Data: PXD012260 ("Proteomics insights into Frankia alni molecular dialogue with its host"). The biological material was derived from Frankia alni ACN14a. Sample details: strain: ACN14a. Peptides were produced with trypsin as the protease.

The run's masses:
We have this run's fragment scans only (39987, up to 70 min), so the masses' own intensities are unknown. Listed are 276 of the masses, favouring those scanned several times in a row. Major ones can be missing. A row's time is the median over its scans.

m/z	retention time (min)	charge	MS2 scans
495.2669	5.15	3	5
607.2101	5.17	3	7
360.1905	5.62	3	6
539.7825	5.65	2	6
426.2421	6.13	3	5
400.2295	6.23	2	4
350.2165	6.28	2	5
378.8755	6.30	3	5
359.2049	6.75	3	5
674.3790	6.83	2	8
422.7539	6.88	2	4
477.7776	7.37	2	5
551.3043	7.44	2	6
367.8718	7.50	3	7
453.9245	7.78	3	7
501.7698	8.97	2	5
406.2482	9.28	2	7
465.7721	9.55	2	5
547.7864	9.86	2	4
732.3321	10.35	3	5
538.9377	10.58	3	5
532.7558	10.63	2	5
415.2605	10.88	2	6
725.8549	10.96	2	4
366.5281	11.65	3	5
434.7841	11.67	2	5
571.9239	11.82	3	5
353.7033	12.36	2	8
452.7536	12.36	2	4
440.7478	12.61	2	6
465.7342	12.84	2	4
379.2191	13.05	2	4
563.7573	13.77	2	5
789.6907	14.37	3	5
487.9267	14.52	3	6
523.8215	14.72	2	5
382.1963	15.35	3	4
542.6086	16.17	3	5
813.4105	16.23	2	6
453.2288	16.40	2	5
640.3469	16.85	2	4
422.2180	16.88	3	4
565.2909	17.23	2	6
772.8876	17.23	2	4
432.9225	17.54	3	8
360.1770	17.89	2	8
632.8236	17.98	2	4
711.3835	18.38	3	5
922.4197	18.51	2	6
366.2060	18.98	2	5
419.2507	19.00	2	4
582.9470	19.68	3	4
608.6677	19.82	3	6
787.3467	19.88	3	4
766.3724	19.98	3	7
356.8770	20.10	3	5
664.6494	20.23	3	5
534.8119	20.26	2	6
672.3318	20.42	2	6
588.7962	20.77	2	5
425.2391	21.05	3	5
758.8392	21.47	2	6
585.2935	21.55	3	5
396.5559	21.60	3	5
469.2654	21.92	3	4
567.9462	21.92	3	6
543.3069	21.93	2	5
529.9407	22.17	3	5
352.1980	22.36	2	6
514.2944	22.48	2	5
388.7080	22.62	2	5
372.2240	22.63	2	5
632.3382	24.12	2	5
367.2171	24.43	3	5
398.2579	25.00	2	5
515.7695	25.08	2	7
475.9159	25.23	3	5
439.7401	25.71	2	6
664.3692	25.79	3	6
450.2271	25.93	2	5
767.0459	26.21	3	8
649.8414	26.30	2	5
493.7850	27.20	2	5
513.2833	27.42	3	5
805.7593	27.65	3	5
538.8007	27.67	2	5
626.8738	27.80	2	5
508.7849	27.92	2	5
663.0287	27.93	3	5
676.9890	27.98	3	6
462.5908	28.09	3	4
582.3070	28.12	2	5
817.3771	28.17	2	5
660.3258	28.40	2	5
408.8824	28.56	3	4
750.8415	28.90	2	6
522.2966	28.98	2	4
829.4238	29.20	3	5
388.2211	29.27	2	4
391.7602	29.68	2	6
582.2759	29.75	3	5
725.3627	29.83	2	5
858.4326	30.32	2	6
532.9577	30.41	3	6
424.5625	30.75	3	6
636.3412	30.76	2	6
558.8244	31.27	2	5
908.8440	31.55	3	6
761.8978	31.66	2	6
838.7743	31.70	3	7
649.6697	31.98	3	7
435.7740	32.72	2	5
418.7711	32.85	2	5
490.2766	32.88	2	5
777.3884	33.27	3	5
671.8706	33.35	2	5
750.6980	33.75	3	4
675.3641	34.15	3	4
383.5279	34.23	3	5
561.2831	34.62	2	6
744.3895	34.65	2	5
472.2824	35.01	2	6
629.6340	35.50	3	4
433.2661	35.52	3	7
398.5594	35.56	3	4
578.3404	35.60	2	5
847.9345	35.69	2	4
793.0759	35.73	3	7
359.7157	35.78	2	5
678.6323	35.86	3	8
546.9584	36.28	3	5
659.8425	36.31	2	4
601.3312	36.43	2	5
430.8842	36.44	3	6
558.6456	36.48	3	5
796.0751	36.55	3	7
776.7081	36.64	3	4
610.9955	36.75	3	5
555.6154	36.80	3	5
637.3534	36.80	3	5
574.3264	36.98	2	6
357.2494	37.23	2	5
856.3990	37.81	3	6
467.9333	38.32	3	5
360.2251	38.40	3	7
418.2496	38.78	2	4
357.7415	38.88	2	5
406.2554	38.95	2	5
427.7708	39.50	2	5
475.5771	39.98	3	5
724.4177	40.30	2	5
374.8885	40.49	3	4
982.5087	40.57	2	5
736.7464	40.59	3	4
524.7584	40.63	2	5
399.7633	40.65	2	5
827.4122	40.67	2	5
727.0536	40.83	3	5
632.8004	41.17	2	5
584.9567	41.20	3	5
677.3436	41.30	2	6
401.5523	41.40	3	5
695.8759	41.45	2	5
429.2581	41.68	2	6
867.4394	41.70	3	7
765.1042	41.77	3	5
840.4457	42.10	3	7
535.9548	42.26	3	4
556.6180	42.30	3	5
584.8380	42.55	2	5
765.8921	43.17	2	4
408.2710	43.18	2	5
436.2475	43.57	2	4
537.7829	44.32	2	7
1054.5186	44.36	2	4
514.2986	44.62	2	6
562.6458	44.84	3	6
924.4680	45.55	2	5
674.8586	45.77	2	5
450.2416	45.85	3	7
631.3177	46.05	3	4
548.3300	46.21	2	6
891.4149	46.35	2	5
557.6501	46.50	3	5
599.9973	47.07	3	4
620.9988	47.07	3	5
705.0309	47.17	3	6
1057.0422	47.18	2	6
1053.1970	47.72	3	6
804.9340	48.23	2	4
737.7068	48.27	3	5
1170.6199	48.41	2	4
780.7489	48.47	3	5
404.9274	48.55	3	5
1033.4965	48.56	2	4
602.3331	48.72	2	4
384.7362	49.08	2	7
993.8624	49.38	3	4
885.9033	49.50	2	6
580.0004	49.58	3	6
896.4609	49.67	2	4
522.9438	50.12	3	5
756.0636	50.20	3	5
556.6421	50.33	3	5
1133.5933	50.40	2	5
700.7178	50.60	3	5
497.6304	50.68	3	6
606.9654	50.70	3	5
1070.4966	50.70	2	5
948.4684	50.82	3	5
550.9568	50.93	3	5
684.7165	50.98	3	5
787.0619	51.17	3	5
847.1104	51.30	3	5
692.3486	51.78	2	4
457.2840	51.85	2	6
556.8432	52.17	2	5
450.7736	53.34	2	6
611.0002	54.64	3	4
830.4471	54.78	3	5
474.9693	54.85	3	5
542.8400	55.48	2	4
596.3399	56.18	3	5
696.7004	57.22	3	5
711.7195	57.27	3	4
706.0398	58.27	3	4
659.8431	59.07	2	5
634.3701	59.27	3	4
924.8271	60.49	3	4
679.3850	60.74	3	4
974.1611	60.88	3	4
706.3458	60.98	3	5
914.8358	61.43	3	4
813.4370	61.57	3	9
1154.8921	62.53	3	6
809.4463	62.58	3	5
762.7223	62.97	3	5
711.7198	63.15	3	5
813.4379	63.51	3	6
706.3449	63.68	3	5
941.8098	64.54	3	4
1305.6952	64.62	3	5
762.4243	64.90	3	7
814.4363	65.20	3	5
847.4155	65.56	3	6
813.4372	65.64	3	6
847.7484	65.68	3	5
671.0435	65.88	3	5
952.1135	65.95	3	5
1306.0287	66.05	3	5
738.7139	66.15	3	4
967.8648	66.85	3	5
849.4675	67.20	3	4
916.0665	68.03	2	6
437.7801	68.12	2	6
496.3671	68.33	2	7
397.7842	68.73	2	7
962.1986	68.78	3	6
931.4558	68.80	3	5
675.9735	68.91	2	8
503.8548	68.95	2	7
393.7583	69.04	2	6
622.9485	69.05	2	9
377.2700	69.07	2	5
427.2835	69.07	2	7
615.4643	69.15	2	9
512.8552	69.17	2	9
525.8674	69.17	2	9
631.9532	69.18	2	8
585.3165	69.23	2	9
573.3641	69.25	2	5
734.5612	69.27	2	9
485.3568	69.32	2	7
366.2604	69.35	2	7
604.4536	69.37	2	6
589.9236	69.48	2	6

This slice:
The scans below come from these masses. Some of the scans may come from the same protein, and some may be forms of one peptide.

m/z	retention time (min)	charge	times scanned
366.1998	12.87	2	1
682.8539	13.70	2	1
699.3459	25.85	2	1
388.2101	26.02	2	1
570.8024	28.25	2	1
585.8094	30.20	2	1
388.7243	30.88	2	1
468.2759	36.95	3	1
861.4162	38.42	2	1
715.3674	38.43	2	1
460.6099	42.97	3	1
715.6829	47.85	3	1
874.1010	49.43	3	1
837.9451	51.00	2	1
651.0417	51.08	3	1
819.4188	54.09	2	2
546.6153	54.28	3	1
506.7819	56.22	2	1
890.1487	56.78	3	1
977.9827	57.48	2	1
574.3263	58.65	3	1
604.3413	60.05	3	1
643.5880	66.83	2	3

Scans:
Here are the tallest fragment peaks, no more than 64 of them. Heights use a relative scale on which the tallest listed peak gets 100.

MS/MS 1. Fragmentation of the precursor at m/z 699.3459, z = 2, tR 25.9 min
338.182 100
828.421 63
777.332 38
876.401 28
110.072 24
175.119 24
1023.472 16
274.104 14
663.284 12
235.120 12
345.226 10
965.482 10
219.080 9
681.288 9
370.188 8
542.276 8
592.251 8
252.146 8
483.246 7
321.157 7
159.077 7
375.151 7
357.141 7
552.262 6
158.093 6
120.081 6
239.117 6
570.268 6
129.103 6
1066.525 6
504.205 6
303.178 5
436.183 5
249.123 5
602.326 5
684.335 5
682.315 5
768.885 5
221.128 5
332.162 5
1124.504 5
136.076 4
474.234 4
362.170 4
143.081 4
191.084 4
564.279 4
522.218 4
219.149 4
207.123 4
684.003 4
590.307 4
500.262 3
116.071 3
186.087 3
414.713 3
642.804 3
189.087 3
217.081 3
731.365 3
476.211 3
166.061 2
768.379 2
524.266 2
Ranked matches: {"SMLTHPEAADAVR": "very high, 99%"}
Source protein: TetR-family transcriptional regulator (FRAAL0621, Q0RT08)
What each peak is:
| m/z | ion |
|---|---|
| 175.119 | y1+ |
| 345.226 | y3+ |
| 602.326 | y6+ |
| 731.365 | y7+ |
| 828.421 | y8+ |
| 414.713 | y8++ |
| 965.482 | y9+ |
| 483.246 | y9++ |
| 1066.525 | y10+ |
| 590.307 | y11++ |
| 219.080 | b2+ |
| 332.162 | b3+ |
| 570.268 | b5+ |
| 1124.504 | b11+ |
| 158.093 | y1-NH3+ |
| 474.234 | y9-H2O++ |
| 552.262 | b5-H2O+ |
| 191.084 | a2+ |
| 542.276 | a5+ |
| 110.072 | imm H |

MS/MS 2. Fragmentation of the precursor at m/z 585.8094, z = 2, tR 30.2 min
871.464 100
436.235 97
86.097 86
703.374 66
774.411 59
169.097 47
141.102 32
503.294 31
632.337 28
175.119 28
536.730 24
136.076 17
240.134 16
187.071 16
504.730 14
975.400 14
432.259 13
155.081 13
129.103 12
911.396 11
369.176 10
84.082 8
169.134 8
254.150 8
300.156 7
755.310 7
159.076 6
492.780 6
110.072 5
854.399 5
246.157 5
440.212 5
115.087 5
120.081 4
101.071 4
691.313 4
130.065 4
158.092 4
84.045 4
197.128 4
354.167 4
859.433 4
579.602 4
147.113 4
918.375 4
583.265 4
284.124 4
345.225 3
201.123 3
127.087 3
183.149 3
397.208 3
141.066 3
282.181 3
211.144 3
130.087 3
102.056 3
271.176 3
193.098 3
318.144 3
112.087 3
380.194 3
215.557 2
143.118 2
Ranked matches: {"ADLPAAEASVAR": "very high, 99%"}
Source protein: Acetyltransferase, GNAT family (FRAAL6711, Q0RB54)
What each peak is:
| m/z | ion |
|---|---|
| 175.119 | y1+ |
| 246.157 | y2+ |
| 345.225 | y3+ |
| 432.259 | y4+ |
| 503.294 | y5+ |
| 632.337 | y6+ |
| 703.374 | y7+ |
| 774.411 | y8+ |
| 871.464 | y9+ |
| 436.235 | y9++ |
| 492.780 | y10++ |
| 187.071 | b2+ |
| 300.156 | b3+ |
| 397.208 | b4+ |
| 158.092 | y1-NH3+ |
| 159.076 | a2+ |
| 141.102 | internal PA-CO |
| 169.097 | internal PA |
| 183.149 | internal LP-CO |
| 211.144 | internal LP |
| 240.134 | internal PAA |
| 282.181 | internal LPA |
| 369.176 | internal PAAE |
| 440.212 | internal PAAEA |
| 84.045 | imm E-H2O |
| 86.097 | imm L/I |
| 102.056 | imm E |
| 112.087 | imm R-NH3 |
Another precursor seems to contribute: VPGYGDNM(ox)FR/2 at m/z 586.26, with b2+ 197.128, b3+ 254.150, y4+ 583.265, y6+ 755.310, y7+ 918.375, y8+ 975.400

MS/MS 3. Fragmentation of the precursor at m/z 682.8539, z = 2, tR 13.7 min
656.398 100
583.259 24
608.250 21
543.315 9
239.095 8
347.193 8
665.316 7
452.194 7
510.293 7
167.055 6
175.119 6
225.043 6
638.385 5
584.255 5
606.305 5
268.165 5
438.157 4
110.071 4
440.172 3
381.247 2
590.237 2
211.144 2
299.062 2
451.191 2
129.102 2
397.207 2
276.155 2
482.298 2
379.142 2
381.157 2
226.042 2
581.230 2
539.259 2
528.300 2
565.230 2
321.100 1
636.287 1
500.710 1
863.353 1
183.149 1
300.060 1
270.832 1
Ranked matches: no reliable match

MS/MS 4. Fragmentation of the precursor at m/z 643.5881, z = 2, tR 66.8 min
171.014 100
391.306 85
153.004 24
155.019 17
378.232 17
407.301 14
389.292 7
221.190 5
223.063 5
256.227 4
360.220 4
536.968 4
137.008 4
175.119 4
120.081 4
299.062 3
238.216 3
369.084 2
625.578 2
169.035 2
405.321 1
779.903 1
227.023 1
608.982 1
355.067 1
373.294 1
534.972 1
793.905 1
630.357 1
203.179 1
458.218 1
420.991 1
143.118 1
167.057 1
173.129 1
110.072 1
Ranked matches: no reliable match

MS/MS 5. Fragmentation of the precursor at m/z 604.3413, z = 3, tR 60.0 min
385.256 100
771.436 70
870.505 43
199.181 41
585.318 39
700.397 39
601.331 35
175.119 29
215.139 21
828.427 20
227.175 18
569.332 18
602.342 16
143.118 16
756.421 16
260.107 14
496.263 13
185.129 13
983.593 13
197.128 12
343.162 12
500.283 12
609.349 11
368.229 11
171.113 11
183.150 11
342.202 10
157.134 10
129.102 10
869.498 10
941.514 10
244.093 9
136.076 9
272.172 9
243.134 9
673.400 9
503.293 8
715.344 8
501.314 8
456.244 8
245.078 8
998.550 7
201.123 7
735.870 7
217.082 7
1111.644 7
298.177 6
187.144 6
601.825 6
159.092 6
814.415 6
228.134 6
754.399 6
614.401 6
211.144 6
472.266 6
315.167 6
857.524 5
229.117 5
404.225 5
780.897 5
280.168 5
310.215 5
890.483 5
Ranked matches: {"LLDAGVMQIVAVTDPLR": "very high, 99%"}
Source protein: Transcriptional regulatory protein (FRAAL6025, Q0RD25)
What each peak is:
| m/z | ion |
|---|---|
| 175.119 | y1+ |
| 385.256 | y3+ |
| 500.283 | y4+ |
| 601.331 | y5+ |
| 700.397 | y6+ |
| 771.436 | y7+ |
| 870.505 | y8+ |
| 983.593 | y9+ |
| 1111.644 | y10+ |
| 227.175 | b2+ |
| 342.202 | b3+ |
| 569.332 | b6+ |
| 828.427 | b8+ |
| 941.514 | b9+ |
| 368.229 | y3-NH3+ |
| 199.181 | a2+ |
| 143.118 | internal VA-CO |
| 171.113 | internal VA |
| 183.150 | internal PL-CO |
| 201.123 | internal VT |
| 211.144 | internal PL |
| 217.082 | internal TD |
| 228.134 | internal AGV |
| 229.117 | internal LD |
| 244.093 | internal DAG |
| 260.107 | internal MQ |
| 343.162 | internal DAGV |

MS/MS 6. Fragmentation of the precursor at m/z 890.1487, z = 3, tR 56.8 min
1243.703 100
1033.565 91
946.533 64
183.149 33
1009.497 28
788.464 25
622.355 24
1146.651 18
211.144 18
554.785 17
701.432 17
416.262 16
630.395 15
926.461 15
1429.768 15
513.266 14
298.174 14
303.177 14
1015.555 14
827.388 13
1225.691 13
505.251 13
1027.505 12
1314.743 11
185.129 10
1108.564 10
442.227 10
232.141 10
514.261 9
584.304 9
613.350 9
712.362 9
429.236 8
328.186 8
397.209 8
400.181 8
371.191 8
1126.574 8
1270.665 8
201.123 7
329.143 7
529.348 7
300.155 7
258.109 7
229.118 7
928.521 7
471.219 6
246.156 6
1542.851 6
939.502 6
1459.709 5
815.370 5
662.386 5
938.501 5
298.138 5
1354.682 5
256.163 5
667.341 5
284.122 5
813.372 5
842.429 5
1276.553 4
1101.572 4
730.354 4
Ranked matches: {"LAADAAAQDVTVLDAPISGTSATILAGR": "high, 90%"}
Source protein: Reductase (FRAAL2471, Q0RMX6)
What each peak is:
| m/z | ion |
|---|---|
| 232.141 | y2+ |
| 303.177 | y3+ |
| 416.262 | y4+ |
| 529.348 | y5+ |
| 630.395 | y6+ |
| 701.432 | y7+ |
| 788.464 | y8+ |
| 946.533 | y10+ |
| 1033.565 | y11+ |
| 1146.651 | y12+ |
| 1243.703 | y13+ |
| 622.355 | y13++ |
| 1314.743 | y14+ |
| 1429.768 | y15+ |
| 1542.851 | y16+ |
| 185.129 | b2+ |
| 256.163 | b3+ |
| 371.191 | b4+ |
| 442.227 | b5+ |
| 513.266 | b6+ |
| 584.304 | b7+ |
| 712.362 | b8+ |
| 827.388 | b9+ |
| 926.461 | b10+ |
| 1027.505 | b11+ |
| 1126.574 | b12+ |
| 1354.682 | b14+ |
| 928.521 | y10-H2O+ |
| 1015.555 | y11-H2O+ |
| 1225.691 | y13-H2O+ |
| 613.350 | y13-H2O++ |
| 1009.497 | b11-H2O+ |
| 1108.564 | b12-H2O+ |
| 183.149 | internal PI-CO |
| 201.123 | internal VT |
| 211.144 | internal PI |
| 229.118 | internal LD |
| 258.109 | internal AAD |
| 300.155 | internal LDA |
| 328.186 | internal VLD |
| 397.209 | internal LDAP |
| 429.236 | internal TVLD |

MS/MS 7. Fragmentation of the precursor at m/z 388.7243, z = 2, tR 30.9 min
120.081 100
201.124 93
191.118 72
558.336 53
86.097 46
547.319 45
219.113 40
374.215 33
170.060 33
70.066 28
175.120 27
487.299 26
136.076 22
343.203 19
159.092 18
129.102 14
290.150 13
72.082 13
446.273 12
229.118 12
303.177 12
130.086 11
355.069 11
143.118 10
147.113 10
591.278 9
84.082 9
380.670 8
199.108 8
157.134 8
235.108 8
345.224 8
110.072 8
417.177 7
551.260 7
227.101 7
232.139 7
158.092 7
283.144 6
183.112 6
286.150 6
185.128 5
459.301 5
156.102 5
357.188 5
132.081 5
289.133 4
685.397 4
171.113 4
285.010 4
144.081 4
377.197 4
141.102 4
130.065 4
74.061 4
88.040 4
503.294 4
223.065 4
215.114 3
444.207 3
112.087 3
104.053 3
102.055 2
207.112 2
Ranked matches: {"AFALAGAR": "very high, 98%"}
Source protein: Histidinol-phosphate aminotransferase (hisC, Q0RFU7)
What each peak is:
| m/z | ion |
|---|---|
| 175.120 | y1+ |
| 303.177 | y3+ |
| 374.215 | y4+ |
| 487.299 | y5+ |
| 558.336 | y6+ |
| 219.113 | b2+ |
| 290.150 | b3+ |
| 158.092 | y1-NH3+ |
| 286.150 | y3-NH3+ |
| 357.188 | y4-NH3+ |
| 191.118 | a2+ |
| 157.134 | internal AL-CO |
| 185.128 | internal AL |
| 86.097 | imm L/I |
| 112.087 | imm R-NH3 |
| 120.081 | imm F |

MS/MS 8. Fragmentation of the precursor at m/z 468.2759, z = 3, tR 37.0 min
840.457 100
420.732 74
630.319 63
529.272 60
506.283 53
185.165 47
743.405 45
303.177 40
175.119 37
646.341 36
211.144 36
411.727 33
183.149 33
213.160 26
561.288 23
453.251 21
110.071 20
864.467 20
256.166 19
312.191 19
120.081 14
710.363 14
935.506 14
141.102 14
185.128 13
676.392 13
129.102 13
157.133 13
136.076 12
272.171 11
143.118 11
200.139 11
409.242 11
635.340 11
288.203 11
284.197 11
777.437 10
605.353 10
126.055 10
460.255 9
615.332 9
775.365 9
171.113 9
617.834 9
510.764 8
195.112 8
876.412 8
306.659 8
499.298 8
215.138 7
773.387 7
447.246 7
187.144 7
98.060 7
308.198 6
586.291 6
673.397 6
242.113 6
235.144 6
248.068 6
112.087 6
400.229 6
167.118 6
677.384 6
Ranked matches: {"VLAALASTAVPHPR": "very high, 99%"}
Source protein: Aminoglycoside phosphotransferase domain-containing protein (FRAAL3055, Q0RLA6)
What each peak is:
| m/z | ion |
|---|---|
| 175.119 | y1+ |
| 272.171 | y2+ |
| 506.283 | y4+ |
| 605.353 | y5+ |
| 303.177 | y5++ |
| 676.392 | y6+ |
| 777.437 | y7+ |
| 864.467 | y8+ |
| 935.506 | y9+ |
| 213.160 | b2+ |
| 284.197 | b3+ |
| 185.165 | a2+ |
| 256.166 | internal LAA |
| 110.071 | imm H |
| 112.087 | imm R-NH3 |

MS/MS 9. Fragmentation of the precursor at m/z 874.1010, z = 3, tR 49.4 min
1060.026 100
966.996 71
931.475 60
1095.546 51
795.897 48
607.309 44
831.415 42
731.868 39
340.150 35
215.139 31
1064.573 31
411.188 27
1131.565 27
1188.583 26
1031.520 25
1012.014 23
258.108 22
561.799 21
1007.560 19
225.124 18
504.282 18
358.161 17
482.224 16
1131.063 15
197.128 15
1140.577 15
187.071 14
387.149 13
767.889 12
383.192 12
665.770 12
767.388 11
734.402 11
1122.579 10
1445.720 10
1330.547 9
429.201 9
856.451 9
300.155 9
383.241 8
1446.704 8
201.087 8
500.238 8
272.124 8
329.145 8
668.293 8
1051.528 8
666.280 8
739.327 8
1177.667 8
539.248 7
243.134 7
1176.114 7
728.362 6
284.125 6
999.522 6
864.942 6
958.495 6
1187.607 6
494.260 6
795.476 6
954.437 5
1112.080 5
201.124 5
Ranked matches: {"SPTHPTGFETC(cam)DLLGPDGELIHVK": "high, 90%"}
Source protein: Sporadically distributed protein, TIGR04141 family (FRAAL6325, Q0RC79)
What each peak is:
| m/z | ion |
|---|---|
| 383.241 | y3+ |
| 795.476 | y7+ |
| 1007.560 | y9+ |
| 504.282 | y9++ |
| 1064.573 | y10+ |
| 1177.667 | y11+ |
| 954.437 | b9+ |
| 1330.547 | b12+ |
| 665.770 | b12++ |

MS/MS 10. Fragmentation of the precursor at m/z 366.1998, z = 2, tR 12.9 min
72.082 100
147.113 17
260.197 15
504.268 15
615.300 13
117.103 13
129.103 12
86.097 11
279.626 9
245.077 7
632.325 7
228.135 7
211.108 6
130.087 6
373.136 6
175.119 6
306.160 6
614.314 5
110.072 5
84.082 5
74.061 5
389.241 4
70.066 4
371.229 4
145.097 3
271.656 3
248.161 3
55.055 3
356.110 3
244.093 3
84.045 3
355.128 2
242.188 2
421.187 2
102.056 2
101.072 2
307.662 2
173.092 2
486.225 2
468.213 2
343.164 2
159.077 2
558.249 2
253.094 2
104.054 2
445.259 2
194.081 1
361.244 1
Ranked matches: {"AAAEELK": "low, 60%"}
Source protein: Molybdenum binding protein (FRAAL1673, Q0RQ50), if the peptide is right
What each peak is:
| m/z | ion |
|---|---|
| 147.113 | y1+ |
| 260.197 | y2+ |
| 389.241 | y3+ |
| 343.164 | b4+ |
| 129.103 | y1-H2O+ |
| 130.087 | y1-NH3+ |
| 242.188 | y2-H2O+ |
| 371.229 | y3-H2O+ |
| 84.045 | imm E-H2O |
| 84.082 | imm K-NH3 |
| 86.097 | imm L/I |
| 102.056 | imm E |

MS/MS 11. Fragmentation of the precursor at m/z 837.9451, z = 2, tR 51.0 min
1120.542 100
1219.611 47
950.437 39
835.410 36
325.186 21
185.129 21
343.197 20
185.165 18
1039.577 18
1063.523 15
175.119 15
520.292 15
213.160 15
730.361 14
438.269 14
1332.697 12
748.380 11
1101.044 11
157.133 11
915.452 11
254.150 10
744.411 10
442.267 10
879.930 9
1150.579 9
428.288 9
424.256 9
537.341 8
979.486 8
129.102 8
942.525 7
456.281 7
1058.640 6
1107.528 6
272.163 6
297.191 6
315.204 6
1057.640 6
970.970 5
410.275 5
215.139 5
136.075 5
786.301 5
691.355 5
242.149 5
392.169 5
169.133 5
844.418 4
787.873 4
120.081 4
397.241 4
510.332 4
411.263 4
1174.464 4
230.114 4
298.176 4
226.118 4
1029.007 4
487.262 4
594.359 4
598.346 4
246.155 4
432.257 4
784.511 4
Ranked matches: {"LAGTLVGLDSGGAMSVAR": "very high, 99%"}
Source protein: Molybdenum binding protein (FRAAL1673, Q0RQ50)
What each peak is:
| m/z | ion |
|---|---|
| 175.119 | y1+ |
| 246.155 | y2+ |
| 432.257 | y4+ |
| 691.355 | y7+ |
| 748.380 | y8+ |
| 835.410 | y9+ |
| 950.437 | y10+ |
| 1063.523 | y11+ |
| 1120.542 | y12+ |
| 1219.611 | y13+ |
| 1332.697 | y14+ |
| 185.129 | b2+ |
| 242.149 | b3+ |
| 343.197 | b4+ |
| 456.281 | b5+ |
| 730.361 | y8-H2O+ |
| 325.186 | b4-H2O+ |
| 438.269 | b5-H2O+ |
| 537.341 | b6-H2O+ |
| 594.359 | b7-H2O+ |
| 157.133 | a2+ |
| 315.204 | a4+ |
| 428.288 | a5+ |
| 185.165 | internal LV-CO |
| 213.160 | internal LV |
| 215.139 | internal TL |
| 230.114 | internal AGT |
| 254.150 | internal GTL-H2O |
| 272.163 | internal GTL |

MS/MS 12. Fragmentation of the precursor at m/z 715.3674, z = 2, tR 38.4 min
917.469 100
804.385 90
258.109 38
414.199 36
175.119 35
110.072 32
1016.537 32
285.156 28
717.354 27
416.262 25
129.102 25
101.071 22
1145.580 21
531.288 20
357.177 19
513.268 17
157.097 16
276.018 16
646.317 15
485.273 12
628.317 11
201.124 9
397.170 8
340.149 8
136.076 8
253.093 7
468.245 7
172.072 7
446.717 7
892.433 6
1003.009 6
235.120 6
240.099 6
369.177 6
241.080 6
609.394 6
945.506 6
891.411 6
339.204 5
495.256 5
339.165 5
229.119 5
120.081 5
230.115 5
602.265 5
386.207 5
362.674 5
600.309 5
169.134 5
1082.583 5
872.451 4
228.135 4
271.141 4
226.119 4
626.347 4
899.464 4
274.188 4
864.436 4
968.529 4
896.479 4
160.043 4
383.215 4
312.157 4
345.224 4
Ranked matches: {"GVQEVISADDAAVR": "very high, 99%"}
Source protein: TetR-family transcriptional regulator (FRAAL0621, Q0RT08)
What each peak is:
| m/z | ion |
|---|---|
| 175.119 | y1+ |
| 274.188 | y2+ |
| 345.224 | y3+ |
| 416.262 | y4+ |
| 531.288 | y5+ |
| 646.317 | y6+ |
| 717.354 | y7+ |
| 804.385 | y8+ |
| 917.469 | y9+ |
| 1016.537 | y10+ |
| 1145.580 | y11+ |
| 157.097 | b2+ |
| 285.156 | b3+ |
| 414.199 | b4+ |
| 513.268 | b5+ |
| 626.347 | b6+ |
| 397.170 | b4-NH3+ |
| 495.256 | b5-H2O+ |
| 129.102 | a2+ |
| 485.273 | a5+ |
| 201.124 | internal IS |
| 228.135 | internal VQ |
| 229.119 | internal EV |
| 230.115 | internal QE-CO |
| 240.099 | internal QE-H2O |
| 258.109 | internal QE |
| 339.165 | internal VQE-H2O |
| 357.177 | internal VQE |
| 101.071 | imm Q |

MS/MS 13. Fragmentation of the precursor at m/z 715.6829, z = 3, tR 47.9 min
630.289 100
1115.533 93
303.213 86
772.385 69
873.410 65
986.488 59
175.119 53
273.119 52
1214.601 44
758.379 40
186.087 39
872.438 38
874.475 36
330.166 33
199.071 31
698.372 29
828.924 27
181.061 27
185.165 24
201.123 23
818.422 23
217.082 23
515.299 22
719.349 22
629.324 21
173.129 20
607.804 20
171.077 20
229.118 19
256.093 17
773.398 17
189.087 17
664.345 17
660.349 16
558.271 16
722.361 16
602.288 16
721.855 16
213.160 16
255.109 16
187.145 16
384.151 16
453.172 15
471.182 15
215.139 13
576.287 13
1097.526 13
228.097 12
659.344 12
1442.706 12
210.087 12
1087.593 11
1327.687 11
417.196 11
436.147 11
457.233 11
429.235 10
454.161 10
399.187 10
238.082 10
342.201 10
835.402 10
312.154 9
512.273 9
Ranked matches: {"ESGQSLTDLVELDENPDKR": "very high, 99%"}
Source protein: Sporadically distributed protein, TIGR04141 family (FRAAL6325, Q0RC79)
What each peak is:
| m/z | ion |
|---|---|
| 175.119 | y1+ |
| 303.213 | y2+ |
| 515.299 | y4+ |
| 758.379 | y6+ |
| 873.410 | y7+ |
| 986.488 | y8+ |
| 1115.533 | y9+ |
| 558.271 | y9++ |
| 1214.601 | y10+ |
| 607.804 | y10++ |
| 1327.687 | y11+ |
| 664.345 | y11++ |
| 1442.706 | y12+ |
| 721.855 | y12++ |
| 772.385 | y13++ |
| 828.924 | y14++ |
| 872.438 | y15++ |
| 217.082 | b2+ |
| 1097.526 | y9-H2O+ |
| 199.071 | b2-H2O+ |
| 256.093 | b3-H2O+ |
| 384.151 | b4-H2O+ |
| 471.182 | b5-H2O+ |
| 189.087 | a2+ |
| 173.129 | internal SL-CO |
| 185.165 | internal LV-CO |
| 186.087 | internal GQ |
| 187.145 | internal LT-CO |
| 201.123 | internal SL |
| 213.160 | internal LV |
| 215.139 | internal LT |
| 229.118 | internal DL |
| 255.109 | internal SGQ-H2O |
| 273.119 | internal SGQ |
| 312.154 | internal LTD-H2O |
| 330.166 | internal LTD |
| 342.201 | internal LVE |
| 417.196 | internal SLTD |
| 429.235 | internal TDLV |
| 722.361 | y12++ iso1 |

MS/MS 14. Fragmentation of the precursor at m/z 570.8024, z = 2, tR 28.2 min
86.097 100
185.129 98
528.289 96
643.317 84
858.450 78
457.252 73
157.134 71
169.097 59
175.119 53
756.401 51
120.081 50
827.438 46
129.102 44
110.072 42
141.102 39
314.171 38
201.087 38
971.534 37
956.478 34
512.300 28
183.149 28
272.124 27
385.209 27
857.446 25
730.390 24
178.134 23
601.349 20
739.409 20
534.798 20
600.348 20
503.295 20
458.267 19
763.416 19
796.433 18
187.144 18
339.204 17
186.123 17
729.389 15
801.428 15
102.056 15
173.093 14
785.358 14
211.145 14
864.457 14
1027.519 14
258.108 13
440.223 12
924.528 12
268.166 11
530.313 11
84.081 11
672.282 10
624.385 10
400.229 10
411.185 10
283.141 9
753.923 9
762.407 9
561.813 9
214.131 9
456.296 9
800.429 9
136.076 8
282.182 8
Ranked matches: {"LAEALDAPGQR": "very high, 99%"}
Source protein: Sporadically distributed protein, TIGR04141 family (FRAAL6325, Q0RC79)
What each peak is:
| m/z | ion |
|---|---|
| 175.119 | y1+ |
| 457.252 | y4+ |
| 528.289 | y5+ |
| 643.317 | y6+ |
| 756.401 | y7+ |
| 827.438 | y8+ |
| 956.478 | y9+ |
| 1027.519 | y10+ |
| 185.129 | b2+ |
| 314.171 | b3+ |
| 385.209 | b4+ |
| 440.223 | y4-NH3+ |
| 157.134 | a2+ |
| 173.093 | internal AE-CO |
| 201.087 | internal AE |
| 272.124 | internal AEA |
| 283.141 | internal PGQ |
| 86.097 | imm L/I |
| 102.056 | imm E |
Another precursor seems to contribute: APLGAEAAPSVR/2 at m/z 569.81, with b2+ 169.097, b3+ 282.182, b4+ 339.204, y6+ 600.348, y7+ 729.389, y8+ 800.429, y9+ 857.446

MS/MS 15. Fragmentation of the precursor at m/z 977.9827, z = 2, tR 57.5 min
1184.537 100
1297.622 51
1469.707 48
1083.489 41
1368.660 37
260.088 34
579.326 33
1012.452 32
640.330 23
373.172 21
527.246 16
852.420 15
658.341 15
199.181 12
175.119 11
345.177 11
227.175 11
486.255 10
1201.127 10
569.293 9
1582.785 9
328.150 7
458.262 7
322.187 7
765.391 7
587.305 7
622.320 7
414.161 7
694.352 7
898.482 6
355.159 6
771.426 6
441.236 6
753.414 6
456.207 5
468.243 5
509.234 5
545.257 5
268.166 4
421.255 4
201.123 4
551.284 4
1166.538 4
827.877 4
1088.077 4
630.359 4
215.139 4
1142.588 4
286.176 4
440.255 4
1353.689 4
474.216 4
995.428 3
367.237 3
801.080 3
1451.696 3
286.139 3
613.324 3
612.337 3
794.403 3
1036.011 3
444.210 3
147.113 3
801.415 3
Ranked matches: {"SGDLLTAITAC(cam)SADSAVFR": "very high, 99%"}
Source protein: Reductase (FRAAL2471, Q0RMX6)
What each peak is:
| m/z | ion |
|---|---|
| 175.119 | y1+ |
| 322.187 | y2+ |
| 421.255 | y3+ |
| 579.326 | y5+ |
| 694.352 | y6+ |
| 765.391 | y7+ |
| 852.420 | y8+ |
| 1012.452 | y9+ |
| 1083.489 | y10+ |
| 1184.537 | y11+ |
| 1297.622 | y12+ |
| 1368.660 | y13+ |
| 1469.707 | y14+ |
| 1582.785 | y15+ |
| 260.088 | b3+ |
| 373.172 | b4+ |
| 486.255 | b5+ |
| 587.305 | b6+ |
| 658.341 | b7+ |
| 771.426 | b8+ |
| 995.428 | y9-NH3+ |
| 1451.696 | y14-H2O+ |
| 355.159 | b4-H2O+ |
| 468.243 | b5-H2O+ |
| 569.293 | b6-H2O+ |
| 640.330 | b7-H2O+ |
| 753.414 | b8-H2O+ |
| 345.177 | a4+ |
| 458.262 | a5+ |
| 199.181 | internal LL-CO |
| 215.139 | internal LT |
| 227.175 | internal LL |
| 268.166 | internal LTA-H2O |
| 286.139 | internal GDL |
| 286.176 | internal LTA |

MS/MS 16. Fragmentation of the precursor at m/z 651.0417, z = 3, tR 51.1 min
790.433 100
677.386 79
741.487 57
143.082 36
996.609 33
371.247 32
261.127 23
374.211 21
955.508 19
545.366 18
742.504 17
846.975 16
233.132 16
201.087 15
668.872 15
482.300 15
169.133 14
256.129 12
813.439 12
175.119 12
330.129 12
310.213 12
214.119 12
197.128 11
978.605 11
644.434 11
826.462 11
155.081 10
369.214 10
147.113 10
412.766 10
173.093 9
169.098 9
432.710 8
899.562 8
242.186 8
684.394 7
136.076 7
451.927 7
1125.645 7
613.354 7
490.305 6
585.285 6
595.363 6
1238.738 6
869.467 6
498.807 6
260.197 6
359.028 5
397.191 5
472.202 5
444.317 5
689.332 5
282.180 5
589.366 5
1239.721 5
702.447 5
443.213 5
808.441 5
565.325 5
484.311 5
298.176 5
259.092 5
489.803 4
Ranked matches: {"AAAEELKLEPGTPVTALIK": "very high, 99%"}
Source protein: Molybdenum binding protein (FRAAL1673, Q0RQ50)
What each peak is:
| m/z | ion |
|---|---|
| 147.113 | y1+ |
| 260.197 | y2+ |
| 444.317 | y4+ |
| 545.366 | y5+ |
| 644.434 | y6+ |
| 741.487 | y7+ |
| 371.247 | y7++ |
| 899.562 | y9+ |
| 996.609 | y10+ |
| 498.807 | y10++ |
| 1125.645 | y11+ |
| 1238.738 | y12+ |
| 143.082 | b2+ |
| 214.119 | b3+ |
| 472.202 | b5+ |
| 585.285 | b6+ |
| 826.462 | b8+ |
| 955.508 | b9+ |
| 242.186 | y2-H2O+ |
| 412.766 | y8-H2O++ |
| 978.605 | y10-H2O+ |
| 489.803 | y10-H2O++ |
| 256.129 | internal PGT |
| 298.176 | internal TPV |
| 330.129 | internal AEE |
| 369.214 | internal PVTA |
| 443.213 | internal AEEL |
| 482.300 | internal PVTAL |
| 484.311 | internal ELKL |

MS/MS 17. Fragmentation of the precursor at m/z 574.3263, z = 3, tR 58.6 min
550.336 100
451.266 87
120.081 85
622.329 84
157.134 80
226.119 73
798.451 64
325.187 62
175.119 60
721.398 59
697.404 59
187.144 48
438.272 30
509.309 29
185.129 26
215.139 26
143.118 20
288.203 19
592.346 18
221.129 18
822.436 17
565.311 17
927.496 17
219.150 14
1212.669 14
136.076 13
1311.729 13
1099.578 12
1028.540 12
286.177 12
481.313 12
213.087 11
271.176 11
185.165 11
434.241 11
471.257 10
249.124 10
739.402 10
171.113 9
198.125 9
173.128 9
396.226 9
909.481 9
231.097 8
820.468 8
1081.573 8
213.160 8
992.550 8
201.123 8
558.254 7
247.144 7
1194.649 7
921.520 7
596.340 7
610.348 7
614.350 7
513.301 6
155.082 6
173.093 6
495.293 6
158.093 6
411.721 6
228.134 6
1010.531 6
Ranked matches: {"ALPQVLATETFVYLR": "very high, 99%"}
Source protein: Transcriptional regulatory protein (FRAAL6025, Q0RD25)
What each peak is:
| m/z | ion |
|---|---|
| 175.119 | y1+ |
| 288.203 | y2+ |
| 451.266 | y3+ |
| 550.336 | y4+ |
| 697.404 | y5+ |
| 798.451 | y6+ |
| 927.496 | y7+ |
| 1028.540 | y8+ |
| 1099.578 | y9+ |
| 1212.669 | y10+ |
| 1311.729 | y11+ |
| 185.129 | b2+ |
| 509.309 | b5+ |
| 158.093 | y1-NH3+ |
| 271.176 | y2-NH3+ |
| 434.241 | y3-NH3+ |
| 909.481 | y7-H2O+ |
| 1010.531 | y8-H2O+ |
| 1081.573 | y9-H2O+ |
| 1194.649 | y10-H2O+ |
| 157.134 | a2+ |
| 481.313 | a5+ |
| 155.082 | internal AT-H2O |
| 173.093 | internal AT |
| 185.165 | internal VL-CO |
| 198.125 | internal PQ-CO |
| 213.087 | internal TE-H2O |
| 213.160 | internal VL |
| 219.150 | internal FV-CO |
| 221.129 | internal TF-CO |
| 226.119 | internal PQ |
| 228.134 | internal QV |
| 231.097 | internal TE |
| 247.144 | internal FV |
| 249.124 | internal TF |
| 325.187 | internal PQV |
| 438.272 | internal LPQV |
| 120.081 | imm F |
| 136.076 | imm Y |
Another precursor seems to contribute: TLAVQTLATVVGGSFVR/3 at m/z 573.66, with b2+ 215.139, b3+ 286.177, b5+ 513.301, y5+ 565.311, b6+ 614.350, y6+ 622.329, y7+ 721.398, y8+ 820.468, y9+ 921.520, y10+ 992.550

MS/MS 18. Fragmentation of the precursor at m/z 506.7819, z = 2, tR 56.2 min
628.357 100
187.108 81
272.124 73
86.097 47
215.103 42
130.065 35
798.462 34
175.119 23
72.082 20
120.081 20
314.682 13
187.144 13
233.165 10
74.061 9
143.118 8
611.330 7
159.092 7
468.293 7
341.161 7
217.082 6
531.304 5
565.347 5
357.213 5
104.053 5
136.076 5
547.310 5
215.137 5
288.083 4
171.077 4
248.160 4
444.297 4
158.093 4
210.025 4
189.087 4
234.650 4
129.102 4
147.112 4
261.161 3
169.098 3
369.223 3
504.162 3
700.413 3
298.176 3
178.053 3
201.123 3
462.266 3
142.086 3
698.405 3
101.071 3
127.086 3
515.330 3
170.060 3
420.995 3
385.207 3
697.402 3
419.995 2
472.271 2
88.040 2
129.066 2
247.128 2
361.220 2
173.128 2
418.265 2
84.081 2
Ranked matches: {"DVGLPGWLR": "very high, 99%"}
Source protein: Histidinol-phosphate aminotransferase (hisC, Q0RFU7)
What each peak is:
| m/z | ion |
|---|---|
| 175.119 | y1+ |
| 531.304 | y4+ |
| 628.357 | y5+ |
| 314.682 | y5++ |
| 798.462 | y7+ |
| 215.103 | b2+ |
| 272.124 | b3+ |
| 385.207 | b4+ |
| 158.093 | y1-NH3+ |
| 611.330 | y5-NH3+ |
| 88.040 | a1+ |
| 187.108 | a2+ |
| 357.213 | a4+ |
| 341.161 | internal PGW |
| 72.082 | imm V |
| 86.097 | imm L/I |
| 159.092 | imm W |

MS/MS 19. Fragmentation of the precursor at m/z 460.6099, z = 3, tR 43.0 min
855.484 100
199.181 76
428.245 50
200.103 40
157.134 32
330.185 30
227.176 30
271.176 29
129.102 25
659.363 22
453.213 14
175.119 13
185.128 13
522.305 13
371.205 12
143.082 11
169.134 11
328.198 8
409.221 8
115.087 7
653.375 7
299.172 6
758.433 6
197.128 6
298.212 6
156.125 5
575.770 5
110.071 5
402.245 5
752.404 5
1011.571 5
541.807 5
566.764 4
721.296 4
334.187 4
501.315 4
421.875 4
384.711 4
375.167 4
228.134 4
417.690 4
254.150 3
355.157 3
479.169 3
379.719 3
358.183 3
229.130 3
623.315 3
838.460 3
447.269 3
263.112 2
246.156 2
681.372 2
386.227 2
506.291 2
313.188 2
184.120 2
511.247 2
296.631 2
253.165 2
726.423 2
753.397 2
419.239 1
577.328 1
Ranked matches: {"LLAAGVPVHLYAR": "very high, 99%"}
Source protein: Reductase (FRAAL2471, Q0RMX6)
What each peak is:
| m/z | ion |
|---|---|
| 175.119 | y1+ |
| 246.156 | y2+ |
| 409.221 | y3+ |
| 522.305 | y4+ |
| 659.363 | y5+ |
| 330.185 | y5++ |
| 758.433 | y6+ |
| 379.719 | y6++ |
| 855.484 | y7+ |
| 428.245 | y7++ |
| 1011.571 | y9+ |
| 506.291 | y9++ |
| 541.807 | y10++ |
| 577.328 | y11++ |
| 227.176 | b2+ |
| 298.212 | b3+ |
| 229.130 | y2-NH3+ |
| 371.205 | y6-NH3++ |
| 838.460 | y7-NH3+ |
| 199.181 | a2+ |
| 115.087 | internal AA-CO |
| 143.082 | internal AA |
| 157.134 | internal LA-CO |
| 169.134 | internal VP-CO |
| 185.128 | internal LA |
| 197.128 | internal VP |
| 200.103 | internal AAG |
| 228.134 | internal AGV |
| 254.150 | internal GVP |
| 299.172 | internal AAGV |
| 313.188 | internal LAAG |
| 334.187 | internal PVH |
| 447.269 | internal PVHL |
| 681.372 | internal PVHLYA |
| 110.071 | imm H |

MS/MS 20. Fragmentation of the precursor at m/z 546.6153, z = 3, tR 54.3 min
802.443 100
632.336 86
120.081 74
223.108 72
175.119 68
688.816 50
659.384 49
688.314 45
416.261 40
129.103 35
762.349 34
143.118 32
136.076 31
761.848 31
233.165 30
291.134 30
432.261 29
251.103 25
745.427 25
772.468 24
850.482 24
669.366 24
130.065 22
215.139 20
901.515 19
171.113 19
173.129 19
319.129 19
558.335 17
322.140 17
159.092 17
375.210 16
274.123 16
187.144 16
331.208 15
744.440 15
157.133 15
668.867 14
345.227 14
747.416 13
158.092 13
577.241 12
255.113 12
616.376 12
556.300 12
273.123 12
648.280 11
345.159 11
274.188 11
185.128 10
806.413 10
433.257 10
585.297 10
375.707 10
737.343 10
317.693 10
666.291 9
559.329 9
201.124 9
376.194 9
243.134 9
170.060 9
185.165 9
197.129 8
Ranked matches: {"SYAAMAAAVGLSEAAVR": "very high, 99%"}
Source protein: Transcriptional regulatory protein (FRAAL6025, Q0RD25)
What each peak is:
| m/z | ion |
|---|---|
| 175.119 | y1+ |
| 274.188 | y2+ |
| 345.227 | y3+ |
| 416.261 | y4+ |
| 632.336 | y6+ |
| 745.427 | y7+ |
| 802.443 | y8+ |
| 901.515 | y9+ |
| 251.103 | b2+ |
| 322.140 | b3+ |
| 666.291 | b7+ |
| 158.092 | y1-NH3+ |
| 577.241 | b6-H2O+ |
| 648.280 | b7-H2O+ |
| 223.108 | a2+ |
| 274.123 | internal AAM |
| 345.159 | internal AAMA |
| 136.076 | imm Y |

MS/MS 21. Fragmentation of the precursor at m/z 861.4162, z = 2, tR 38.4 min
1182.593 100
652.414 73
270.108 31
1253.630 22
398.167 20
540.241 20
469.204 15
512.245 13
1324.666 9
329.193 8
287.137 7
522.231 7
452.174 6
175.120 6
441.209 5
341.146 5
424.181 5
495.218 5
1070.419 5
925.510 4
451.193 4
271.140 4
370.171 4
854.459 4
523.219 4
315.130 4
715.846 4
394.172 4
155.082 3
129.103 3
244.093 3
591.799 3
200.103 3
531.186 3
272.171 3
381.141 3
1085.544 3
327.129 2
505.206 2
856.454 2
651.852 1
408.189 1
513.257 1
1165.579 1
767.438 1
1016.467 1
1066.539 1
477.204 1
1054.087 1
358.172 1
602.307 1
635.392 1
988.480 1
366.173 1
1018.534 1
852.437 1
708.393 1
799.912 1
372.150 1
Ranked matches: {"PGDQAAPC(cam)ASDPLIGPR": "very high, 99%"}
Source protein: Acetyltransferase, GNAT family (FRAAL6711, Q0RB54)
What each peak is:
| m/z | ion |
|---|---|
| 175.120 | y1+ |
| 272.171 | y2+ |
| 329.193 | y3+ |
| 652.414 | y6+ |
| 767.438 | y7+ |
| 925.510 | y9+ |
| 1085.544 | y10+ |
| 1182.593 | y11+ |
| 591.799 | y11++ |
| 1253.630 | y12+ |
| 1324.666 | y13+ |
| 155.082 | b2+ |
| 270.108 | b3+ |
| 398.167 | b4+ |
| 469.204 | b5+ |
| 540.241 | b6+ |
| 1070.419 | b11+ |
| 635.392 | y6-NH3+ |
| 381.141 | b4-NH3+ |
| 451.193 | b5-H2O+ |
| 452.174 | b5-NH3+ |
| 522.231 | b6-H2O+ |
| 523.219 | b6-NH3+ |
| 370.171 | a4+ |
| 441.209 | a5+ |
| 512.245 | a6+ |
| 200.103 | internal QA |
| 244.093 | internal DQ |
| 271.140 | internal QAA |
| 315.130 | internal DQA |
| 372.150 | internal GDQA |
| 531.186 | internal PC(cam)ASD |

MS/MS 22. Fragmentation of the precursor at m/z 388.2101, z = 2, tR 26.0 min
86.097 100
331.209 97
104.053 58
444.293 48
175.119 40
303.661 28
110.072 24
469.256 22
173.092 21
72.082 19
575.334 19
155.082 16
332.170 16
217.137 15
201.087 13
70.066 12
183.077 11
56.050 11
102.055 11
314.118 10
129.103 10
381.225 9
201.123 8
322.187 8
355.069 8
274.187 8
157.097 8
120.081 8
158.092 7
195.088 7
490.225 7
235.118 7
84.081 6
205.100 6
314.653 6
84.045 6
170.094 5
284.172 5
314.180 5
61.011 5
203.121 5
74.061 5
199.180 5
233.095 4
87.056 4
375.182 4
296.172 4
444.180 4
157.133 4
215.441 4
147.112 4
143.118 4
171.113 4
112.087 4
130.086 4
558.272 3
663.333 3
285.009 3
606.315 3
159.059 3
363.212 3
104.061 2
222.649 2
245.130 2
Ranked matches: {"EAMIGVR": "very high, 99%"}
Source protein: Transcriptional regulatory protein (FRAAL6025, Q0RD25)
What each peak is:
| m/z | ion |
|---|---|
| 175.119 | y1+ |
| 274.187 | y2+ |
| 331.209 | y3+ |
| 444.293 | y4+ |
| 222.649 | y4++ |
| 575.334 | y5+ |
| 201.087 | b2+ |
| 158.092 | y1-NH3+ |
| 314.180 | y3-NH3+ |
| 183.077 | b2-H2O+ |
| 314.118 | b3-H2O+ |
| 102.055 | a1+ |
| 173.092 | a2+ |
| 129.103 | internal GV-CO |
| 143.118 | internal IG-CO |
| 157.097 | internal GV |
| 171.113 | internal IG |
| 217.137 | internal MI-CO |
| 245.130 | internal MI |
| 72.082 | imm V |
| 84.045 | imm E-H2O |
| 86.097 | imm L/I |
| 104.053 | imm M |
| 112.087 | imm R-NH3 |

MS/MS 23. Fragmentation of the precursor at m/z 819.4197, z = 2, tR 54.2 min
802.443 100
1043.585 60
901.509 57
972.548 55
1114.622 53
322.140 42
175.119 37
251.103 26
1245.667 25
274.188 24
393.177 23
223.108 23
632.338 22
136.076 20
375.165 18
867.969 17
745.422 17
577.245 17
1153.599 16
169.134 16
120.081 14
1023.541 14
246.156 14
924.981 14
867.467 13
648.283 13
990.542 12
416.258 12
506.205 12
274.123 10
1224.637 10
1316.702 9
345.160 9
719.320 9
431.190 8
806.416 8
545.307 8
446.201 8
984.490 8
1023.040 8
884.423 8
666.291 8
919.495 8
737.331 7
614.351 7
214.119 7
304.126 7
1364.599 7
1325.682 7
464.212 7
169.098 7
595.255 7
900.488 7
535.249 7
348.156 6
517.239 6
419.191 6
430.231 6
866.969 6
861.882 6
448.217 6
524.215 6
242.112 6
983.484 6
Same neutral mass as scan 20, in a different charge state and at about the same time. The peaks in common include scan 20's b7+, y1+, y2+, y4+, y6+, y7+, y8+ and y9+.
Ranked matches: {"SYAAMAAAVGLSEAAVR": "very high, 99%"}
Source protein: Transcriptional regulatory protein (FRAAL6025, Q0RD25)
What each peak is:
| m/z | ion |
|---|---|
| 175.119 | y1+ |
| 274.188 | y2+ |
| 416.258 | y4+ |
| 545.307 | y5+ |
| 632.338 | y6+ |
| 745.422 | y7+ |
| 802.443 | y8+ |
| 901.509 | y9+ |
| 972.548 | y10+ |
| 1043.585 | y11+ |
| 1114.622 | y12+ |
| 1245.667 | y13+ |
| 1316.702 | y14+ |
| 251.103 | b2+ |
| 322.140 | b3+ |
| 393.177 | b4+ |
| 524.215 | b5+ |
| 595.255 | b6+ |
| 666.291 | b7+ |
| 737.331 | b8+ |
| 304.126 | b3-H2O+ |
| 375.165 | b4-H2O+ |
| 506.205 | b5-H2O+ |
| 577.245 | b6-H2O+ |
| 648.283 | b7-H2O+ |
| 719.320 | b8-H2O+ |
| 223.108 | a2+ |
| 214.119 | internal AAA |
| 274.123 | internal AAM |
| 345.160 | internal AAMA |
| 136.076 | imm Y |
Another precursor seems to contribute: SGPATAYALFNLQER/2 at m/z 819.42, with b3+ 242.112, y6+ 806.416, y7+ 919.495, y8+ 990.542, y9+ 1153.599, y10+ 1224.637, y11+ 1325.682

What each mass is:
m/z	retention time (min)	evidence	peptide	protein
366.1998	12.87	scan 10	AAAEELK (uncertain)	Molybdenum binding protein (Q0RQ50), if the peptide is right
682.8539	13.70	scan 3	unknown	-
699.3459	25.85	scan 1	SMLTHPEAADAVR	TetR-family transcriptional regulator (Q0RT08)
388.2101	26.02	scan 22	EAMIGVR	Transcriptional regulatory protein (Q0RD25)
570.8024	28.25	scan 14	LAEALDAPGQR	Sporadically distributed protein, TIGR04141 family (Q0RC79)
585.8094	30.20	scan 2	ADLPAAEASVAR	Acetyltransferase, GNAT family (Q0RB54)
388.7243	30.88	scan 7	AFALAGAR	hisC
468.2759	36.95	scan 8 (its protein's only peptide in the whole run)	VLAALASTAVPHPR	Aminoglycoside phosphotransferase domain-containing protein (Q0RLA6) (rests on one peptide)
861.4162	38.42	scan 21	PGDQAAPC(cam)ASDPLIGPR	Acetyltransferase, GNAT family (Q0RB54)
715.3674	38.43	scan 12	GVQEVISADDAAVR	TetR-family transcriptional regulator (Q0RT08)
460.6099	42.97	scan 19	LLAAGVPVHLYAR	Reductase (Q0RMX6)
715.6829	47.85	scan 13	ESGQSLTDLVELDENPDKR	Sporadically distributed protein, TIGR04141 family (Q0RC79)
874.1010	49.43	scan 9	SPTHPTGFETC(cam)DLLGPDGELIHVK	Sporadically distributed protein, TIGR04141 family (Q0RC79)
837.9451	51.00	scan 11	LAGTLVGLDSGGAMSVAR	Molybdenum binding protein (Q0RQ50)
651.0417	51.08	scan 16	AAAEELKLEPGTPVTALIK	Molybdenum binding protein (Q0RQ50)
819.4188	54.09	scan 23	SYAAMAAAVGLSEAAVR	Transcriptional regulatory protein (Q0RD25)
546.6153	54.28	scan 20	SYAAMAAAVGLSEAAVR	Transcriptional regulatory protein (Q0RD25)
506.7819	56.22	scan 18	DVGLPGWLR	hisC
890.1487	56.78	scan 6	LAADAAAQDVTVLDAPISGTSATILAGR	Reductase (Q0RMX6)
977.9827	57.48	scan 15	SGDLLTAITAC(cam)SADSAVFR	Reductase (Q0RMX6)
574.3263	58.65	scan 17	ALPQVLATETFVYLR	Transcriptional regulatory protein (Q0RD25)
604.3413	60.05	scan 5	LLDAGVMQIVAVTDPLR	Transcriptional regulatory protein (Q0RD25)
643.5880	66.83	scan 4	unknown	-

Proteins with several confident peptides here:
- Scans 1 and 12: 2 peptides of TetR-family transcriptional regulator (FRAAL0621, Q0RT08). These scans cover residues 126-138 and 147-160 of its 209 residues.
- Scans 2 and 21: 2 peptides of Acetyltransferase, GNAT family (FRAAL6711, Q0RB54). These scans cover residues 2-30 of its 302 residues.
- Scans 5, 17, 20, 22 and 23: 4 peptides of Transcriptional regulatory protein (FRAAL6025, Q0RD25). These scans cover residues 35-51, 57-73, 79-85 and 137-151 of its 162 residues.
- Scans 6, 15 and 19: 3 peptides of Reductase (FRAAL2471, Q0RMX6). These scans cover residues 9-21, 94-121 and 188-206 of its 262 residues.
- Scans 7 and 18: 2 peptides of Histidinol-phosphate aminotransferase (hisC, Q0RFU7). These scans cover residues 253-260 and 358-366 of its 402 residues.
- Scans 9, 13 and 14: 3 peptides of Sporadically distributed protein, TIGR04141 family (FRAAL6325, Q0RC79). These scans cover residues 19-37, 251-261 and 432-455 of its 556 residues.
- Scans 11 and 16: 2 peptides of Molybdenum binding protein (FRAAL1673, Q0RQ50). These scans cover residues 80-97 and 113-131 of its 140 residues. Scan 10 may belong here too.